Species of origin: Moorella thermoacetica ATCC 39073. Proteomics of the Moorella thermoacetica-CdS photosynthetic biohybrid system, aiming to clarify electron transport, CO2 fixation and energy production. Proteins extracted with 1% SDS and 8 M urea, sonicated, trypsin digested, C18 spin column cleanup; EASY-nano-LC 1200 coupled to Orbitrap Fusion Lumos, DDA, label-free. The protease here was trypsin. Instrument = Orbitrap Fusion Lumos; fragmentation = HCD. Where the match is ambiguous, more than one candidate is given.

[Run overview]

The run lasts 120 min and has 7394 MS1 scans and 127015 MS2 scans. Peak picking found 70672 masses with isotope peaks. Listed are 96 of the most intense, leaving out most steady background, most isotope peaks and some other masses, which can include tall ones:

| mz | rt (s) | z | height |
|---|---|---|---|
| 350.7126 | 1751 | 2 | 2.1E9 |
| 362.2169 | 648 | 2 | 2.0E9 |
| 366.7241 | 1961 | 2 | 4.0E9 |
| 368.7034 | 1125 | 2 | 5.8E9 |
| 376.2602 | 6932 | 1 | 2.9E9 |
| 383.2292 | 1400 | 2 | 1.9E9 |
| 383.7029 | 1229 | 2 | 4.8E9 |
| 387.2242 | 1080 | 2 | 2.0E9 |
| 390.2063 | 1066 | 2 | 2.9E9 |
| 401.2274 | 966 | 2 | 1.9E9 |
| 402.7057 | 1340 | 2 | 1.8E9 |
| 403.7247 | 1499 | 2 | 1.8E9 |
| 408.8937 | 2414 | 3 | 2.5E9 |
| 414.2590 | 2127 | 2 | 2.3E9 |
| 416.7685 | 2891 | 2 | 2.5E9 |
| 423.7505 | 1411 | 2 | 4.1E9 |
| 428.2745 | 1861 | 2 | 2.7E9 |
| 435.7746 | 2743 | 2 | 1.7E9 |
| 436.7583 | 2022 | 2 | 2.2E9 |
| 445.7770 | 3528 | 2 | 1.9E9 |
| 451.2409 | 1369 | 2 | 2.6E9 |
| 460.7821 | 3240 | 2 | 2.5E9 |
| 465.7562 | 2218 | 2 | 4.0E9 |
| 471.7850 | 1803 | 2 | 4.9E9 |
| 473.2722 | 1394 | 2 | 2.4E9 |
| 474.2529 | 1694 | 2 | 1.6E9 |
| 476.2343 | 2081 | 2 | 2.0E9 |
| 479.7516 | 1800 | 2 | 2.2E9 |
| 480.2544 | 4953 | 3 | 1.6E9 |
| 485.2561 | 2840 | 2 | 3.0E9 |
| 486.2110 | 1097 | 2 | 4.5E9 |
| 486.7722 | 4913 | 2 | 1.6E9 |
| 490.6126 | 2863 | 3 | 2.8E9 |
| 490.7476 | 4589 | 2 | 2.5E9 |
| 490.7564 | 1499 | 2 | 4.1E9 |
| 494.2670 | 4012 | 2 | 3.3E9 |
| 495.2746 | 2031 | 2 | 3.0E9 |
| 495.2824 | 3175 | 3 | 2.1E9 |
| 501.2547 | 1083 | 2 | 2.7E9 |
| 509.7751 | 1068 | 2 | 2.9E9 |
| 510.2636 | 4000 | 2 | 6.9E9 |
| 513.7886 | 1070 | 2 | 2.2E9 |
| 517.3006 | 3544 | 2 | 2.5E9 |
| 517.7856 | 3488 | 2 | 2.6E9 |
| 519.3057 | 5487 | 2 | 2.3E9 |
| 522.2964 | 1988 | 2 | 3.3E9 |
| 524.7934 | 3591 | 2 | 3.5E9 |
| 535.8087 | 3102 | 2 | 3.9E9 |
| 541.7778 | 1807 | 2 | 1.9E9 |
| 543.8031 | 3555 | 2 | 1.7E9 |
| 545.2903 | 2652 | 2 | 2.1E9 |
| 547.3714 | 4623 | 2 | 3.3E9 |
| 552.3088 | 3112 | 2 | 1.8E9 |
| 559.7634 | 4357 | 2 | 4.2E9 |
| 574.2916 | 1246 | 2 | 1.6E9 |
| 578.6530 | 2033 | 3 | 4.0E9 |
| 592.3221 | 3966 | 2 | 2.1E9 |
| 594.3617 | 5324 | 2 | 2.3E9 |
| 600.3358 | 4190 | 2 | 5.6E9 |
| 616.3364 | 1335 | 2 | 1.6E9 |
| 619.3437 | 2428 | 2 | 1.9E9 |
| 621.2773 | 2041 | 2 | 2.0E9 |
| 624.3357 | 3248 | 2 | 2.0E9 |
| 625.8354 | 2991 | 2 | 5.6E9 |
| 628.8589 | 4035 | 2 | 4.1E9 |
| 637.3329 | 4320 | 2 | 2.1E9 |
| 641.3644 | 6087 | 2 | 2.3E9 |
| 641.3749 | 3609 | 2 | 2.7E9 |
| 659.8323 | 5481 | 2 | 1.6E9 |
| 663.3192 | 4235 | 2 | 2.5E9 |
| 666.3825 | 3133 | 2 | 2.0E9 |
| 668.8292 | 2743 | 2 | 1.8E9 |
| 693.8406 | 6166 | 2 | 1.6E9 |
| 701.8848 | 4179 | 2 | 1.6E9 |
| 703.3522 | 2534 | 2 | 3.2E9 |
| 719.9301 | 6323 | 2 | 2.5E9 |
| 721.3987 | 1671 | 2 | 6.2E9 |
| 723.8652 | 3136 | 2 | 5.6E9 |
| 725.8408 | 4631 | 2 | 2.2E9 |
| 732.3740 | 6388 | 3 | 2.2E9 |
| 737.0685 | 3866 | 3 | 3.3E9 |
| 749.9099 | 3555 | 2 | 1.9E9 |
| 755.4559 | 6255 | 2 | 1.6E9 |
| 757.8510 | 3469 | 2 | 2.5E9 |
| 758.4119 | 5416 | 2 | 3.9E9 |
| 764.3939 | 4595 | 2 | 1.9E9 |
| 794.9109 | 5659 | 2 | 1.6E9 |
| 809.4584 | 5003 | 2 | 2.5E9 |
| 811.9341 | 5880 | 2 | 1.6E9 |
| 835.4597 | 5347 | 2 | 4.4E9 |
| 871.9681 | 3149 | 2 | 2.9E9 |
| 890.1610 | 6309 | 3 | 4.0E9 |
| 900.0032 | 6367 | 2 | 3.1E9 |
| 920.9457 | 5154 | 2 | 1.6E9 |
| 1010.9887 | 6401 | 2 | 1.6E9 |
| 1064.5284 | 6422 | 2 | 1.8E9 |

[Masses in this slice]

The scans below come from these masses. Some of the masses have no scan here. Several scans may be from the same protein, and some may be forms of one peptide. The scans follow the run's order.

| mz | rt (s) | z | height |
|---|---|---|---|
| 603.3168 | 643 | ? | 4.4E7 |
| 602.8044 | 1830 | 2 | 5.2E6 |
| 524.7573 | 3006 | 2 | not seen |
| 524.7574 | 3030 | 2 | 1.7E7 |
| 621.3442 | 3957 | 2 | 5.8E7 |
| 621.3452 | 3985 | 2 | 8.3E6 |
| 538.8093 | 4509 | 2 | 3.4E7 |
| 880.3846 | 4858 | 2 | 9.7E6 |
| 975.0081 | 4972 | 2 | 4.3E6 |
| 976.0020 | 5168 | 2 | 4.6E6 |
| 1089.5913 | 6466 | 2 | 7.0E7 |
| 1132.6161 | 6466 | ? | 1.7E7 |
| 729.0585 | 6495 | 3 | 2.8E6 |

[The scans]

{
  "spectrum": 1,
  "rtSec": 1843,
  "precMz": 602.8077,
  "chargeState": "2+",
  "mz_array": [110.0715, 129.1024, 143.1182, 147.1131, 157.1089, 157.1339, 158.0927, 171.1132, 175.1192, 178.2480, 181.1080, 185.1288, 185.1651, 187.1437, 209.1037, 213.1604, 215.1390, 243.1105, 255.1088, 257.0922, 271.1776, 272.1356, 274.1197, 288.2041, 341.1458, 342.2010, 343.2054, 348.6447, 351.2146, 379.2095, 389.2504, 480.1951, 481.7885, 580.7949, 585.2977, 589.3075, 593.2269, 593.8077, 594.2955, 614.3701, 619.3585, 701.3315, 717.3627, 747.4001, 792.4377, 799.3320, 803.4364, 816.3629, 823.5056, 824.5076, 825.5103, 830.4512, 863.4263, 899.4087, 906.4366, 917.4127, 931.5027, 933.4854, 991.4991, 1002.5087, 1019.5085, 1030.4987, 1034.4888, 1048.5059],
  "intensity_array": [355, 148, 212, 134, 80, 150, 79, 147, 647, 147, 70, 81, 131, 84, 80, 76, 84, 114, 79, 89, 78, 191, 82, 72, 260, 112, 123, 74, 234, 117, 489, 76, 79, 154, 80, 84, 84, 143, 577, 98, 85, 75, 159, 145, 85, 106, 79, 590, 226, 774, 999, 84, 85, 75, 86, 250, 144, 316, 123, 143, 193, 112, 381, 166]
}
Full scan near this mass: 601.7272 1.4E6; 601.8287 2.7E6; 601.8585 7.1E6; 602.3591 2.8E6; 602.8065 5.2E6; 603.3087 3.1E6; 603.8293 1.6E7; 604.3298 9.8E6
Fragment annotation: 175.1192 = y1, 288.2041 = y2, 389.2504 = y3, 747.4001 = y7, 933.4854 = y8, 1048.5059 = y9, 272.1356 = b2, 701.3315 = b6, 816.3629 = b7, 917.4127 = b8, 1030.4987 = b9, 157.1089 = y1-18, 158.0927 = y1-17, 271.1776 = y2-17, 255.1088 = b2-17, 799.3320 = b7-17, 899.4087 = b8-18, 593.8077 = prec-18^2+, 594.2955 = prec-17^2+
Call: RDWATADTIR
Reliability: 99%
From: Cysteine--tRNA ligase (cysS, Q2RFM3)

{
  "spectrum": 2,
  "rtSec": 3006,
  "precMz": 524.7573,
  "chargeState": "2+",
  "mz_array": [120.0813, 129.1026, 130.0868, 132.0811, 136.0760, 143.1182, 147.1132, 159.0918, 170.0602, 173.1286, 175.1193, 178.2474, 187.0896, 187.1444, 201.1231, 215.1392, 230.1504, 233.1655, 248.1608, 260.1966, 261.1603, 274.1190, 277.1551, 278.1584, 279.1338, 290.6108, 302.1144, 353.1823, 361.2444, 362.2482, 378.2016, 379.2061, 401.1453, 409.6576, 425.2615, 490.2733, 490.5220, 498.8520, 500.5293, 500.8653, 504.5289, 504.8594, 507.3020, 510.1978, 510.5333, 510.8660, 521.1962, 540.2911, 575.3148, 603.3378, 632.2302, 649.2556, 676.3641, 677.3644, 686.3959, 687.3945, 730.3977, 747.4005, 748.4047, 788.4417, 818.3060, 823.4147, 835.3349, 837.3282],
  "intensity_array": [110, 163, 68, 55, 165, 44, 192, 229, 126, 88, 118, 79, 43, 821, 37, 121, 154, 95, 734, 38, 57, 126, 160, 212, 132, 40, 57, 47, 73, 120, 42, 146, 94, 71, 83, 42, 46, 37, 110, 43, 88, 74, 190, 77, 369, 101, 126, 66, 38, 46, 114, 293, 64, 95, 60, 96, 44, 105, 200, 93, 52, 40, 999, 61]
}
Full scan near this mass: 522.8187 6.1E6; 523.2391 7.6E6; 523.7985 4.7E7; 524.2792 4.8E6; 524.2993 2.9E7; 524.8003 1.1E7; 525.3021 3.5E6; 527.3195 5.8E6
Fragment annotation: 175.1193 = y1, 575.3148 = y5, 676.3641 = y6, 747.4005 = y7, 302.1144 = b2, 274.1190 = a2, 159.0918 = imm W
Call: DWATADTIR
Reliability: 90%
From: Cysteine--tRNA ligase (cysS, Q2RFM3)

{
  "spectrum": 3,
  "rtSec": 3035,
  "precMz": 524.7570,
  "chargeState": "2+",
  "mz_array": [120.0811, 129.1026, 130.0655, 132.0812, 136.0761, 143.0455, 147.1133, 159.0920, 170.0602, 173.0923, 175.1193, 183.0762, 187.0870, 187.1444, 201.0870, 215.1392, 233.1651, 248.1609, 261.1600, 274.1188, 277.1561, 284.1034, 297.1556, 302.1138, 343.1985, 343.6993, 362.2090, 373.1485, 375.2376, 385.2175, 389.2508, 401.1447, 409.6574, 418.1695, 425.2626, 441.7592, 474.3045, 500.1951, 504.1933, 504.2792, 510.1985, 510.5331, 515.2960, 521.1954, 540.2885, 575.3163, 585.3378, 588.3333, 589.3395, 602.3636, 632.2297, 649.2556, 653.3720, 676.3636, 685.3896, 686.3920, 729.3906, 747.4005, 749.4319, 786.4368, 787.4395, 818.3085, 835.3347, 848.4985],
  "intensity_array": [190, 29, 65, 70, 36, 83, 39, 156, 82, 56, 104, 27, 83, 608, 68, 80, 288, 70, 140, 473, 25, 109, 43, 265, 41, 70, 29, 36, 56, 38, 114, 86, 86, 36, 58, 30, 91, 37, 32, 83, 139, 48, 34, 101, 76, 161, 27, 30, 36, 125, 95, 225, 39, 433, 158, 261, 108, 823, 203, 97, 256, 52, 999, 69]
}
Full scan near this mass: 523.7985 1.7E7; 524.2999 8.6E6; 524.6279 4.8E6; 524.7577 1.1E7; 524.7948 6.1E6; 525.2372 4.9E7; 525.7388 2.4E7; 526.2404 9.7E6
Same precursor as scan 2 and at about the same time. Recurring here: scan 2's b2, y1, y5, y6 and y7.
Fragment annotation: 175.1193 = y1, 389.2508 = y3, 504.2792 = y4, 575.3163 = y5, 676.3636 = y6, 747.4005 = y7, 302.1138 = b2, 373.1485 = b3, 729.3906 = y7-18, 284.1034 = b2-18, 274.1188 = a2, 159.0920 = imm W
Call: DWATADTIR
Reliability: 99%
From: Cysteine--tRNA ligase (cysS, Q2RFM3)
Likely interfering peptide: FLTPAQLEK [z=2] - 147.1133 = y1, 261.1600 = b2, 362.2090 = b3, 588.3333 = y5, 685.3896 = y6, 786.4368 = y7

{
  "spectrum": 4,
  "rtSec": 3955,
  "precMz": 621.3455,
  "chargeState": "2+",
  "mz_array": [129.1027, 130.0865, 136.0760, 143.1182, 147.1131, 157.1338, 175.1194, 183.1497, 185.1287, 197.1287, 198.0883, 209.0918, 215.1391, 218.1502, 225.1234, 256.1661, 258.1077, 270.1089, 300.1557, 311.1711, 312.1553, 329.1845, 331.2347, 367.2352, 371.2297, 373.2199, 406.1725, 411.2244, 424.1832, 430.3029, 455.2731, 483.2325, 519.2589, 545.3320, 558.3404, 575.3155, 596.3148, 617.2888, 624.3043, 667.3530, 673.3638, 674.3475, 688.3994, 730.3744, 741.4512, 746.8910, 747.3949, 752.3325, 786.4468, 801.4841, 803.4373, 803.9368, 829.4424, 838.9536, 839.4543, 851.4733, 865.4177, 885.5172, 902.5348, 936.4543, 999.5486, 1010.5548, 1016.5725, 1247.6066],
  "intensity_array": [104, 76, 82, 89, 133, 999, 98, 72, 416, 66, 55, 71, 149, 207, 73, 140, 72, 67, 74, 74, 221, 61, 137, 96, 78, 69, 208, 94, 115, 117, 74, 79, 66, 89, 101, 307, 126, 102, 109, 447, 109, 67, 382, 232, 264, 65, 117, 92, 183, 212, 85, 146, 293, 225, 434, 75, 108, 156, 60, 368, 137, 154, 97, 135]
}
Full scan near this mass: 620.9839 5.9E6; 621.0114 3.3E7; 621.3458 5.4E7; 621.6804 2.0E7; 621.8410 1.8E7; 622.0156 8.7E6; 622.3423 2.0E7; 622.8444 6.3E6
Fragment annotation: 175.1194 = y1, 373.2199 = y3, 617.2888 = y5, 730.3744 = y6, 829.4424 = y7, 999.5486 = y9, 300.1557 = b3, 225.1234 = b2-18, 215.1391 = a2
Call: ELGIVLEDTPR
Reliability: 90%
From: Cysteine--tRNA ligase (cysS, Q2RFM3)
Likely interfering peptide: ALALNRPDPGDPVDVLAK [z=3] - 147.1131 = y1, 185.1287 = b2, 218.1502 = y2, 256.1661 = b3, 331.2347 = y3, 430.3029 = y4, 545.3320 = y5, 741.4512 = y7, 851.4733 = b8, 1010.5548 = y10

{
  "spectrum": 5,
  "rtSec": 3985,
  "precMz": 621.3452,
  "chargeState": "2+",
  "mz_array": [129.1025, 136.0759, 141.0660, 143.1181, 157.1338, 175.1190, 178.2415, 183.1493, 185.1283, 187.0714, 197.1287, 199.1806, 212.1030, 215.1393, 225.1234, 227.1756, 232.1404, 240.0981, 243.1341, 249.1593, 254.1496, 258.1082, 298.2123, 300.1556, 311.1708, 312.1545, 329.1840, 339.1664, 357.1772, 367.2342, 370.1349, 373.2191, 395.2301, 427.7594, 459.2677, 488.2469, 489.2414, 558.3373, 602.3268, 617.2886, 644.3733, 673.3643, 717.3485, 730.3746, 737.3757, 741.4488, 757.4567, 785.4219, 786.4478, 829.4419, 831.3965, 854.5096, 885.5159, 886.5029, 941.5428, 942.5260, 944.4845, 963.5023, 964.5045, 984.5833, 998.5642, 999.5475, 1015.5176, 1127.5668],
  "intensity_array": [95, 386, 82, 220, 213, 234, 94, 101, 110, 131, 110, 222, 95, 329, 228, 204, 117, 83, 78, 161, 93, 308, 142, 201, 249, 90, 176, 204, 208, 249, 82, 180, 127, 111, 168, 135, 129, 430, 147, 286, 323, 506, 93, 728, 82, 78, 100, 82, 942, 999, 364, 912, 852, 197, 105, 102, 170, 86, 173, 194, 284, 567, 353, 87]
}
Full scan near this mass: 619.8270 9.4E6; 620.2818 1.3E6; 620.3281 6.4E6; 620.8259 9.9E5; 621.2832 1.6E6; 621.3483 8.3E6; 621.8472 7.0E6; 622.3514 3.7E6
The same precursor as scan 4. Shared peaks include that scan's b3, y1, y3, y5, y6, y7 and y9.
Fragment annotation: 175.1190 = y1, 373.2191 = y3, 488.2469 = y4, 617.2886 = y5, 730.3746 = y6, 829.4419 = y7, 942.5260 = y8, 999.5475 = y9, 243.1341 = b2, 300.1556 = b3, 357.1772 = y6-17^2+, 225.1234 = b2-18, 395.2301 = b4-18, 215.1393 = a2
Call: ELGIVLEDTPR
Reliability: 90%
From: Cysteine--tRNA ligase (cysS, Q2RFM3)

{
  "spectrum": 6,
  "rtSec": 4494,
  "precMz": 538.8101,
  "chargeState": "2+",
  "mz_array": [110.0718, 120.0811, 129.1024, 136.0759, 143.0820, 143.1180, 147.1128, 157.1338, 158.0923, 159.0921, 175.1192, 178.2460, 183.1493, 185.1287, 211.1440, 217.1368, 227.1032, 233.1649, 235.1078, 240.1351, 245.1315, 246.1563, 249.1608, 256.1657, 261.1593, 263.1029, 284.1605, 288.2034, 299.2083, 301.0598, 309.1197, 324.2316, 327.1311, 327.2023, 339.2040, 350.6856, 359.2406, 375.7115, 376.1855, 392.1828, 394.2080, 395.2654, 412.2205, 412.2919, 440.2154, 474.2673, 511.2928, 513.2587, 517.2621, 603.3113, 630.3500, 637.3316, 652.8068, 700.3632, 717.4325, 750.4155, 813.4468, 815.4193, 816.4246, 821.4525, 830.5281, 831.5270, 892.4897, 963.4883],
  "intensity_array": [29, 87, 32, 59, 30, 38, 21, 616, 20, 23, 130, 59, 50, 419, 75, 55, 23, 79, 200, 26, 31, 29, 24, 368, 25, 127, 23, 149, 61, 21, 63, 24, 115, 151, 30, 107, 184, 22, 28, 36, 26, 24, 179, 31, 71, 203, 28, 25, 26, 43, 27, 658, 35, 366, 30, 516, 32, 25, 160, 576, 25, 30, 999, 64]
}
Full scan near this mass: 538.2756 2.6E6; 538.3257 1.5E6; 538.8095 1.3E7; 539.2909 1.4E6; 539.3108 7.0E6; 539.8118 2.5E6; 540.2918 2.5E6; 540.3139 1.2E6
Fragment annotation: 175.1192 = y1, 246.1563 = y2, 359.2406 = y3, 474.2673 = y4, 637.3316 = y5, 750.4155 = y6, 375.7115 = y6^2+, 821.4525 = y7, 892.4897 = y8, 185.1287 = b2, 256.1657 = b3, 327.2023 = b4, 158.0923 = y1-17, 700.3632 = b7-18, 813.4468 = b8-18, 157.1338 = a2, 299.2083 = a4, 143.0820 = internal-AA, 392.1828 = internal-LYD, 136.0759 = imm Y
Call: ALAALYDLAR
Reliability: 99%
From: Cysteine--tRNA ligase (cysS, Q2RFM3)

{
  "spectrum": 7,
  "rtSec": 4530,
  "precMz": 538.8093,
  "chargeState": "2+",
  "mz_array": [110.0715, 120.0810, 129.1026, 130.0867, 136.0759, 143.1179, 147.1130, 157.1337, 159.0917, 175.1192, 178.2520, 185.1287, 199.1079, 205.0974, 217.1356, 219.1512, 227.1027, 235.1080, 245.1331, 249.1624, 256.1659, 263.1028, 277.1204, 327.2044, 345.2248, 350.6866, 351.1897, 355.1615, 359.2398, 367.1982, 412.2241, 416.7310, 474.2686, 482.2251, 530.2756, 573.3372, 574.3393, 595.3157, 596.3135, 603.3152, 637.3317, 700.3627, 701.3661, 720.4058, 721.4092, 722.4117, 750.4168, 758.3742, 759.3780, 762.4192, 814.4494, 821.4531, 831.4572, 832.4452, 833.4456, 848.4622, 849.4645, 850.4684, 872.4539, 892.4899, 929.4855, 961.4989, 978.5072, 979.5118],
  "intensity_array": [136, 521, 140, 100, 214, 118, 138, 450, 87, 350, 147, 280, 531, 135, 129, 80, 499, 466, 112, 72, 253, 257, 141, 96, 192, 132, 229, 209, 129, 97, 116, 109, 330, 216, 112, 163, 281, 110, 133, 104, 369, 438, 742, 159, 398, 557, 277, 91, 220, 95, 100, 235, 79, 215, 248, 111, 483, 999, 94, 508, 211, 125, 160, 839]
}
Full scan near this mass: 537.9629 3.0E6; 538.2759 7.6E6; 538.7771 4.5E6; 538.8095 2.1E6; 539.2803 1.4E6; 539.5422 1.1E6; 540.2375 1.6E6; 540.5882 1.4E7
The same precursor as scan 6. Shared peaks include scan 6's b4, y1, y3, y4, y5, y6, y7 and y8.
Fragment annotation: 175.1192 = y1, 359.2398 = y3, 474.2686 = y4, 637.3317 = y5, 750.4168 = y6, 821.4531 = y7, 892.4899 = y8, 185.1287 = b2, 256.1659 = b3, 327.2044 = b4, 831.4572 = b8, 367.1982 = y6-17^2+, 700.3627 = b7-18, 157.1337 = a2, 136.0759 = imm Y
Call: ALAALYDLAR
Reliability: 99%
From: Cysteine--tRNA ligase (cysS, Q2RFM3)

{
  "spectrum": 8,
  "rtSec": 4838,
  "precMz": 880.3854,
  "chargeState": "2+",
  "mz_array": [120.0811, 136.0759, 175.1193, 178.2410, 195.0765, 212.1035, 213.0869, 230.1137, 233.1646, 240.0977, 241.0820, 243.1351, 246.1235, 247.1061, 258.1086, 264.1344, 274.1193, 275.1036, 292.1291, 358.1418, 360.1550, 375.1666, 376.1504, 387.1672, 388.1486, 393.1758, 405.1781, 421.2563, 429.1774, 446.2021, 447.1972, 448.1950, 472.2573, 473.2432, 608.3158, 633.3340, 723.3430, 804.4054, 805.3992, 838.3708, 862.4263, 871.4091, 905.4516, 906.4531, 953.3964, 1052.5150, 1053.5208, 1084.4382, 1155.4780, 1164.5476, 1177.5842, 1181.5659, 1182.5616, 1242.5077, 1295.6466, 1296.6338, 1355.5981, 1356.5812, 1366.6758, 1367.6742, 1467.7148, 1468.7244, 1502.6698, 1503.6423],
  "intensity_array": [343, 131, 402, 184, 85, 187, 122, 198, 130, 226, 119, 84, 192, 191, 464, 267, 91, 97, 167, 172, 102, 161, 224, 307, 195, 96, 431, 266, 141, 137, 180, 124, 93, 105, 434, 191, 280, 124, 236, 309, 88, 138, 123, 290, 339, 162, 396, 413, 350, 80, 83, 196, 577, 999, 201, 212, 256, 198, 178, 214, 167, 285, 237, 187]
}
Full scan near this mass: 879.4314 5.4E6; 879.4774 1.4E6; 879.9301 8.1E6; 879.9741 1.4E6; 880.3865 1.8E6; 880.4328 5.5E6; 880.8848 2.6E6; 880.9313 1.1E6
Fragment annotation: 175.1193 = y1, 608.3158 = y5, 723.3430 = y6, 838.3708 = y7, 953.3964 = y8, 1084.4382 = y9, 1155.4780 = y10, 1242.5077 = y11, 1355.5981 = y12, 1502.6698 = y13, 258.1086 = b2, 405.1781 = b3, 240.0977 = b2-18, 241.0820 = b2-17, 387.1672 = b3-18, 388.1486 = b3-17, 230.1137 = a2, 120.0811 = imm F
Call: QEFISAMDDDFNTAR
Reliability: 99%
From: Cysteine--tRNA ligase (cysS, Q2RFM3)
Likely interfering peptide: QYTAIEFTGNPDFVR [z=2] - 292.1291 = b2, 393.1758 = b3, 421.2563 = y3, 633.3340 = y5, 804.4054 = y7, 905.4516 = y8, 1052.5150 = y9, 1181.5659 = y10

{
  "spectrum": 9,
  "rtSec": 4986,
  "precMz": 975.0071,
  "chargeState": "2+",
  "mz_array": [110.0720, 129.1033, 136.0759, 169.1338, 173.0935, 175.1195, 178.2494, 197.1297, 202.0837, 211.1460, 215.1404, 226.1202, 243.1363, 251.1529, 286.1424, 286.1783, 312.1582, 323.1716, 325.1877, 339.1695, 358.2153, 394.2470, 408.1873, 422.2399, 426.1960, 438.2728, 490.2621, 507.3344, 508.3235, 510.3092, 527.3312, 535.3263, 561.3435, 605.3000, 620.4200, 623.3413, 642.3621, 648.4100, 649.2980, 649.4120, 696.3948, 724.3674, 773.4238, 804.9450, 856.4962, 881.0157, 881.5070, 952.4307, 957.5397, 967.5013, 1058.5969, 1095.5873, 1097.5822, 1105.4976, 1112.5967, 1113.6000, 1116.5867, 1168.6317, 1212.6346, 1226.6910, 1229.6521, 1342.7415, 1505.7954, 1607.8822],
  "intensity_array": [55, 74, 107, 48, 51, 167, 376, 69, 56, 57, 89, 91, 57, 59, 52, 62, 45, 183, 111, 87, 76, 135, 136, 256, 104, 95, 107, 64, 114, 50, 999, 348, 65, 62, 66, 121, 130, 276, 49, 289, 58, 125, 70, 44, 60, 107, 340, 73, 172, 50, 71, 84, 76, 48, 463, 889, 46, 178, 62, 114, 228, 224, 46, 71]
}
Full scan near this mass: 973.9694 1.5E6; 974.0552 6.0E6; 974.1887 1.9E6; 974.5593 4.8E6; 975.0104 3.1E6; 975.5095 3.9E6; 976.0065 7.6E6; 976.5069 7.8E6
Fragment annotation: 175.1195 = y1, 527.3312 = y5, 642.3621 = y6, 856.4962 = y8, 957.5397 = y9, 1058.5969 = y10, 1229.6521 = y12, 1342.7415 = y13, 1505.7954 = y14, 243.1363 = b2, 510.3092 = y5-17, 1097.5822 = y11-18, 1212.6346 = y12-17, 339.1695 = b3-18, 426.1960 = b4-18, 215.1404 = a2, 136.0759 = imm Y
Call: EINSYLNGTTTIDPAALR
Reliability: 99%
From: Cysteine--tRNA ligase (cysS, Q2RFM3)

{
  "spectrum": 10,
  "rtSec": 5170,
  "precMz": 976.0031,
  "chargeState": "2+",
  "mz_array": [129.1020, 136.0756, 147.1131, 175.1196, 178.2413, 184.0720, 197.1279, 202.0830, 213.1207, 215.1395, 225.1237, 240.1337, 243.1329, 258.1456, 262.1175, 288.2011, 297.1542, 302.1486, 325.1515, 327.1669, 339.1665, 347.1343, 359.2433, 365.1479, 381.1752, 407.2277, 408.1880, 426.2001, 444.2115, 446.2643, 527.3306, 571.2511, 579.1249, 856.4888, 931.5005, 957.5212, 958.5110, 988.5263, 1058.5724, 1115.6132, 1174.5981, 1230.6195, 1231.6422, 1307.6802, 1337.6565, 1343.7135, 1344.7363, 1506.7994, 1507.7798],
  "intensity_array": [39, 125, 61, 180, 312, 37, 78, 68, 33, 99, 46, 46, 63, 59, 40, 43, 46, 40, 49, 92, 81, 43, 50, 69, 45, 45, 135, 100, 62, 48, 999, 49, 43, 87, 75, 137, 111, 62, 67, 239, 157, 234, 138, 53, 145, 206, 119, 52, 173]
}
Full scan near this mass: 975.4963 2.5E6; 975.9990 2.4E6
Fragment annotation: 175.1196 = y1, 288.2011 = y2, 359.2433 = y3, 527.3306 = y5, 856.4888 = y8, 957.5212 = y9, 1058.5724 = y10, 1115.6132 = y11, 1230.6195 = y12, 1343.7135 = y13, 1506.7994 = y14, 243.1329 = b2, 444.2115 = b4, 225.1237 = b2-18, 339.1665 = b3-18, 426.2001 = b4-18, 215.1395 = a2, 184.0720 = internal-NS-18, 202.0830 = internal-NS, 240.1337 = internal-PAA, 347.1343 = internal-NSY-18, 365.1479 = internal-NSY, 136.0756 = imm Y
Call: EINSYLN[+0.9840]GTTTIDPAALR via the M+1 peak
Reliability: 90%
From: Cysteine--tRNA ligase (cysS, Q2RFM3)

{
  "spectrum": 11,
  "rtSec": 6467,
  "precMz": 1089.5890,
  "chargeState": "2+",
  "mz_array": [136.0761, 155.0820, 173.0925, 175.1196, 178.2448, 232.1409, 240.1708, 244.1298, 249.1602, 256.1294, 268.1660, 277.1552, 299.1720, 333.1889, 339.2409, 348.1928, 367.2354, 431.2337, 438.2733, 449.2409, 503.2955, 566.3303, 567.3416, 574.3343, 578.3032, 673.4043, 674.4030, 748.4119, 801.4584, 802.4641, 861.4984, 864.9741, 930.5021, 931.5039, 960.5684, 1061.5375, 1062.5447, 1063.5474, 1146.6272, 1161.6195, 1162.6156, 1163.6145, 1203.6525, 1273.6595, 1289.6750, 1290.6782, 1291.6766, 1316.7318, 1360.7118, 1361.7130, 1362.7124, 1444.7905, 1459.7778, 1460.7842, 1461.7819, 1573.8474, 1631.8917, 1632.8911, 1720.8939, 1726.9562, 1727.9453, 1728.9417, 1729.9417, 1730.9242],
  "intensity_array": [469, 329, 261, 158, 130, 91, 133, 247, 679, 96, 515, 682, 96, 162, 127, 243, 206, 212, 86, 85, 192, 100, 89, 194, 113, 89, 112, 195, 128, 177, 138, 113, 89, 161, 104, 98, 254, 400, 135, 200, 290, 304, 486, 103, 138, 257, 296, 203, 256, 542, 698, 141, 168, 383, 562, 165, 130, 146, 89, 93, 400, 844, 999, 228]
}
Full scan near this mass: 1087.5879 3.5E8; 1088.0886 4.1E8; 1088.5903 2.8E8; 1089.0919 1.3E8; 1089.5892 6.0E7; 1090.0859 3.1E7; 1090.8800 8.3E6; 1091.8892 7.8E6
Fragment annotation: 175.1196 = y1, 431.2337 = y4, 578.3032 = y5, 748.4119 = y7, 861.4984 = y8, 960.5684 = y9, 1146.6272 = y11, 1203.6525 = y12, 1316.7318 = y13, 1444.7905 = y14, 1573.8474 = y15, 1720.8939 = y16, 173.0925 = b2, 244.1298 = b3, 155.0820 = b2-18, 1729.9417 = b17-18, 1730.9242 = b17-17, 299.1720 = internal-QLG
Call: TAAITFEQLGGEVLGLFGQAR
Reliability: 90%
From: Cysteine--tRNA ligase (cysS, Q2RFM3)

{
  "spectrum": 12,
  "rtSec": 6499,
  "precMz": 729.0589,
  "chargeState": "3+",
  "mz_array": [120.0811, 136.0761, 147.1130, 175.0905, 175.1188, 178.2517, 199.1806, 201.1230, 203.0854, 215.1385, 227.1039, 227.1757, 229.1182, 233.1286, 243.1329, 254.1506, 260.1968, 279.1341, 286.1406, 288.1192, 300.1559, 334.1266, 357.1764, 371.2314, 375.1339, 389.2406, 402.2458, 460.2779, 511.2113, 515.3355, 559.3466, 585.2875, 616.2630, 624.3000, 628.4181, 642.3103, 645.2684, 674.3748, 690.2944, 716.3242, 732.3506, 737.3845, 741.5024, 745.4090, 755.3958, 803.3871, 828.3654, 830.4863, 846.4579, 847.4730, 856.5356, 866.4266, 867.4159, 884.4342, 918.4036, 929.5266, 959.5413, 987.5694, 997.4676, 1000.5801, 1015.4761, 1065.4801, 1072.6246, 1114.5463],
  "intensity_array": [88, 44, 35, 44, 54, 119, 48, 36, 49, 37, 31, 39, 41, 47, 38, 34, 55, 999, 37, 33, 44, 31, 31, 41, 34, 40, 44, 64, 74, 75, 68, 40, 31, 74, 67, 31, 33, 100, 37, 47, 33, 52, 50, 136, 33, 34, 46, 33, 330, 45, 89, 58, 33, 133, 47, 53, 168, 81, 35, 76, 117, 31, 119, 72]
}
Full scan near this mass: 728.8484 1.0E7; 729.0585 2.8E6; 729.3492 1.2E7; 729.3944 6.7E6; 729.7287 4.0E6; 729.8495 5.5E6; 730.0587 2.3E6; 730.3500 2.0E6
Fragment annotation: 175.1188 = y1, 402.2458 = y3, 515.3355 = y4, 628.4181 = y5, 741.5024 = y6, 856.5356 = y7, 987.5694 = y8, 828.3654 = b7
Call: QQVDDELLSGLMDLILQVR
Reliability: 90%
From: Cysteine--tRNA ligase (cysS, Q2RFM3)

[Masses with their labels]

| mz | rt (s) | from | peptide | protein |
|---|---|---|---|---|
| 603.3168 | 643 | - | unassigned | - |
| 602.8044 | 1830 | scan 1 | RDWATADTIR | cysS |
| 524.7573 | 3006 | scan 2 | DWATADTIR | cysS |
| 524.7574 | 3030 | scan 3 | DWATADTIR | cysS |
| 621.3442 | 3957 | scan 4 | ELGIVLEDTPR | cysS |
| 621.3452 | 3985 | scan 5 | ELGIVLEDTPR | cysS |
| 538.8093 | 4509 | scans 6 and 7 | ALAALYDLAR | cysS |
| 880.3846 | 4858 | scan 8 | QEFISAMDDDFNTAR | cysS |
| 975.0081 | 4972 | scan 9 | EINSYLNGTTTIDPAALR | cysS |
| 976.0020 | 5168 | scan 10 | EINSYLN[+0.9840]GTTTIDPAALR via the M+1 peak | cysS |
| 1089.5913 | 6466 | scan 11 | TAAITFEQLGGEVLGLFGQAR | cysS |
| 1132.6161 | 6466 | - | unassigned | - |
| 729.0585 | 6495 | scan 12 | QQVDDELLSGLMDLILQVR | cysS |

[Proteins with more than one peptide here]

- Scans 1, 2, 3, 4, 5, 6, 7, 8, 9, 10, 11 and 12: 8 peptides of Cysteine--tRNA ligase (cysS, Q2RFM3). These scans cover residues 356-438, 445-454 and 459-469 of its 476 residues.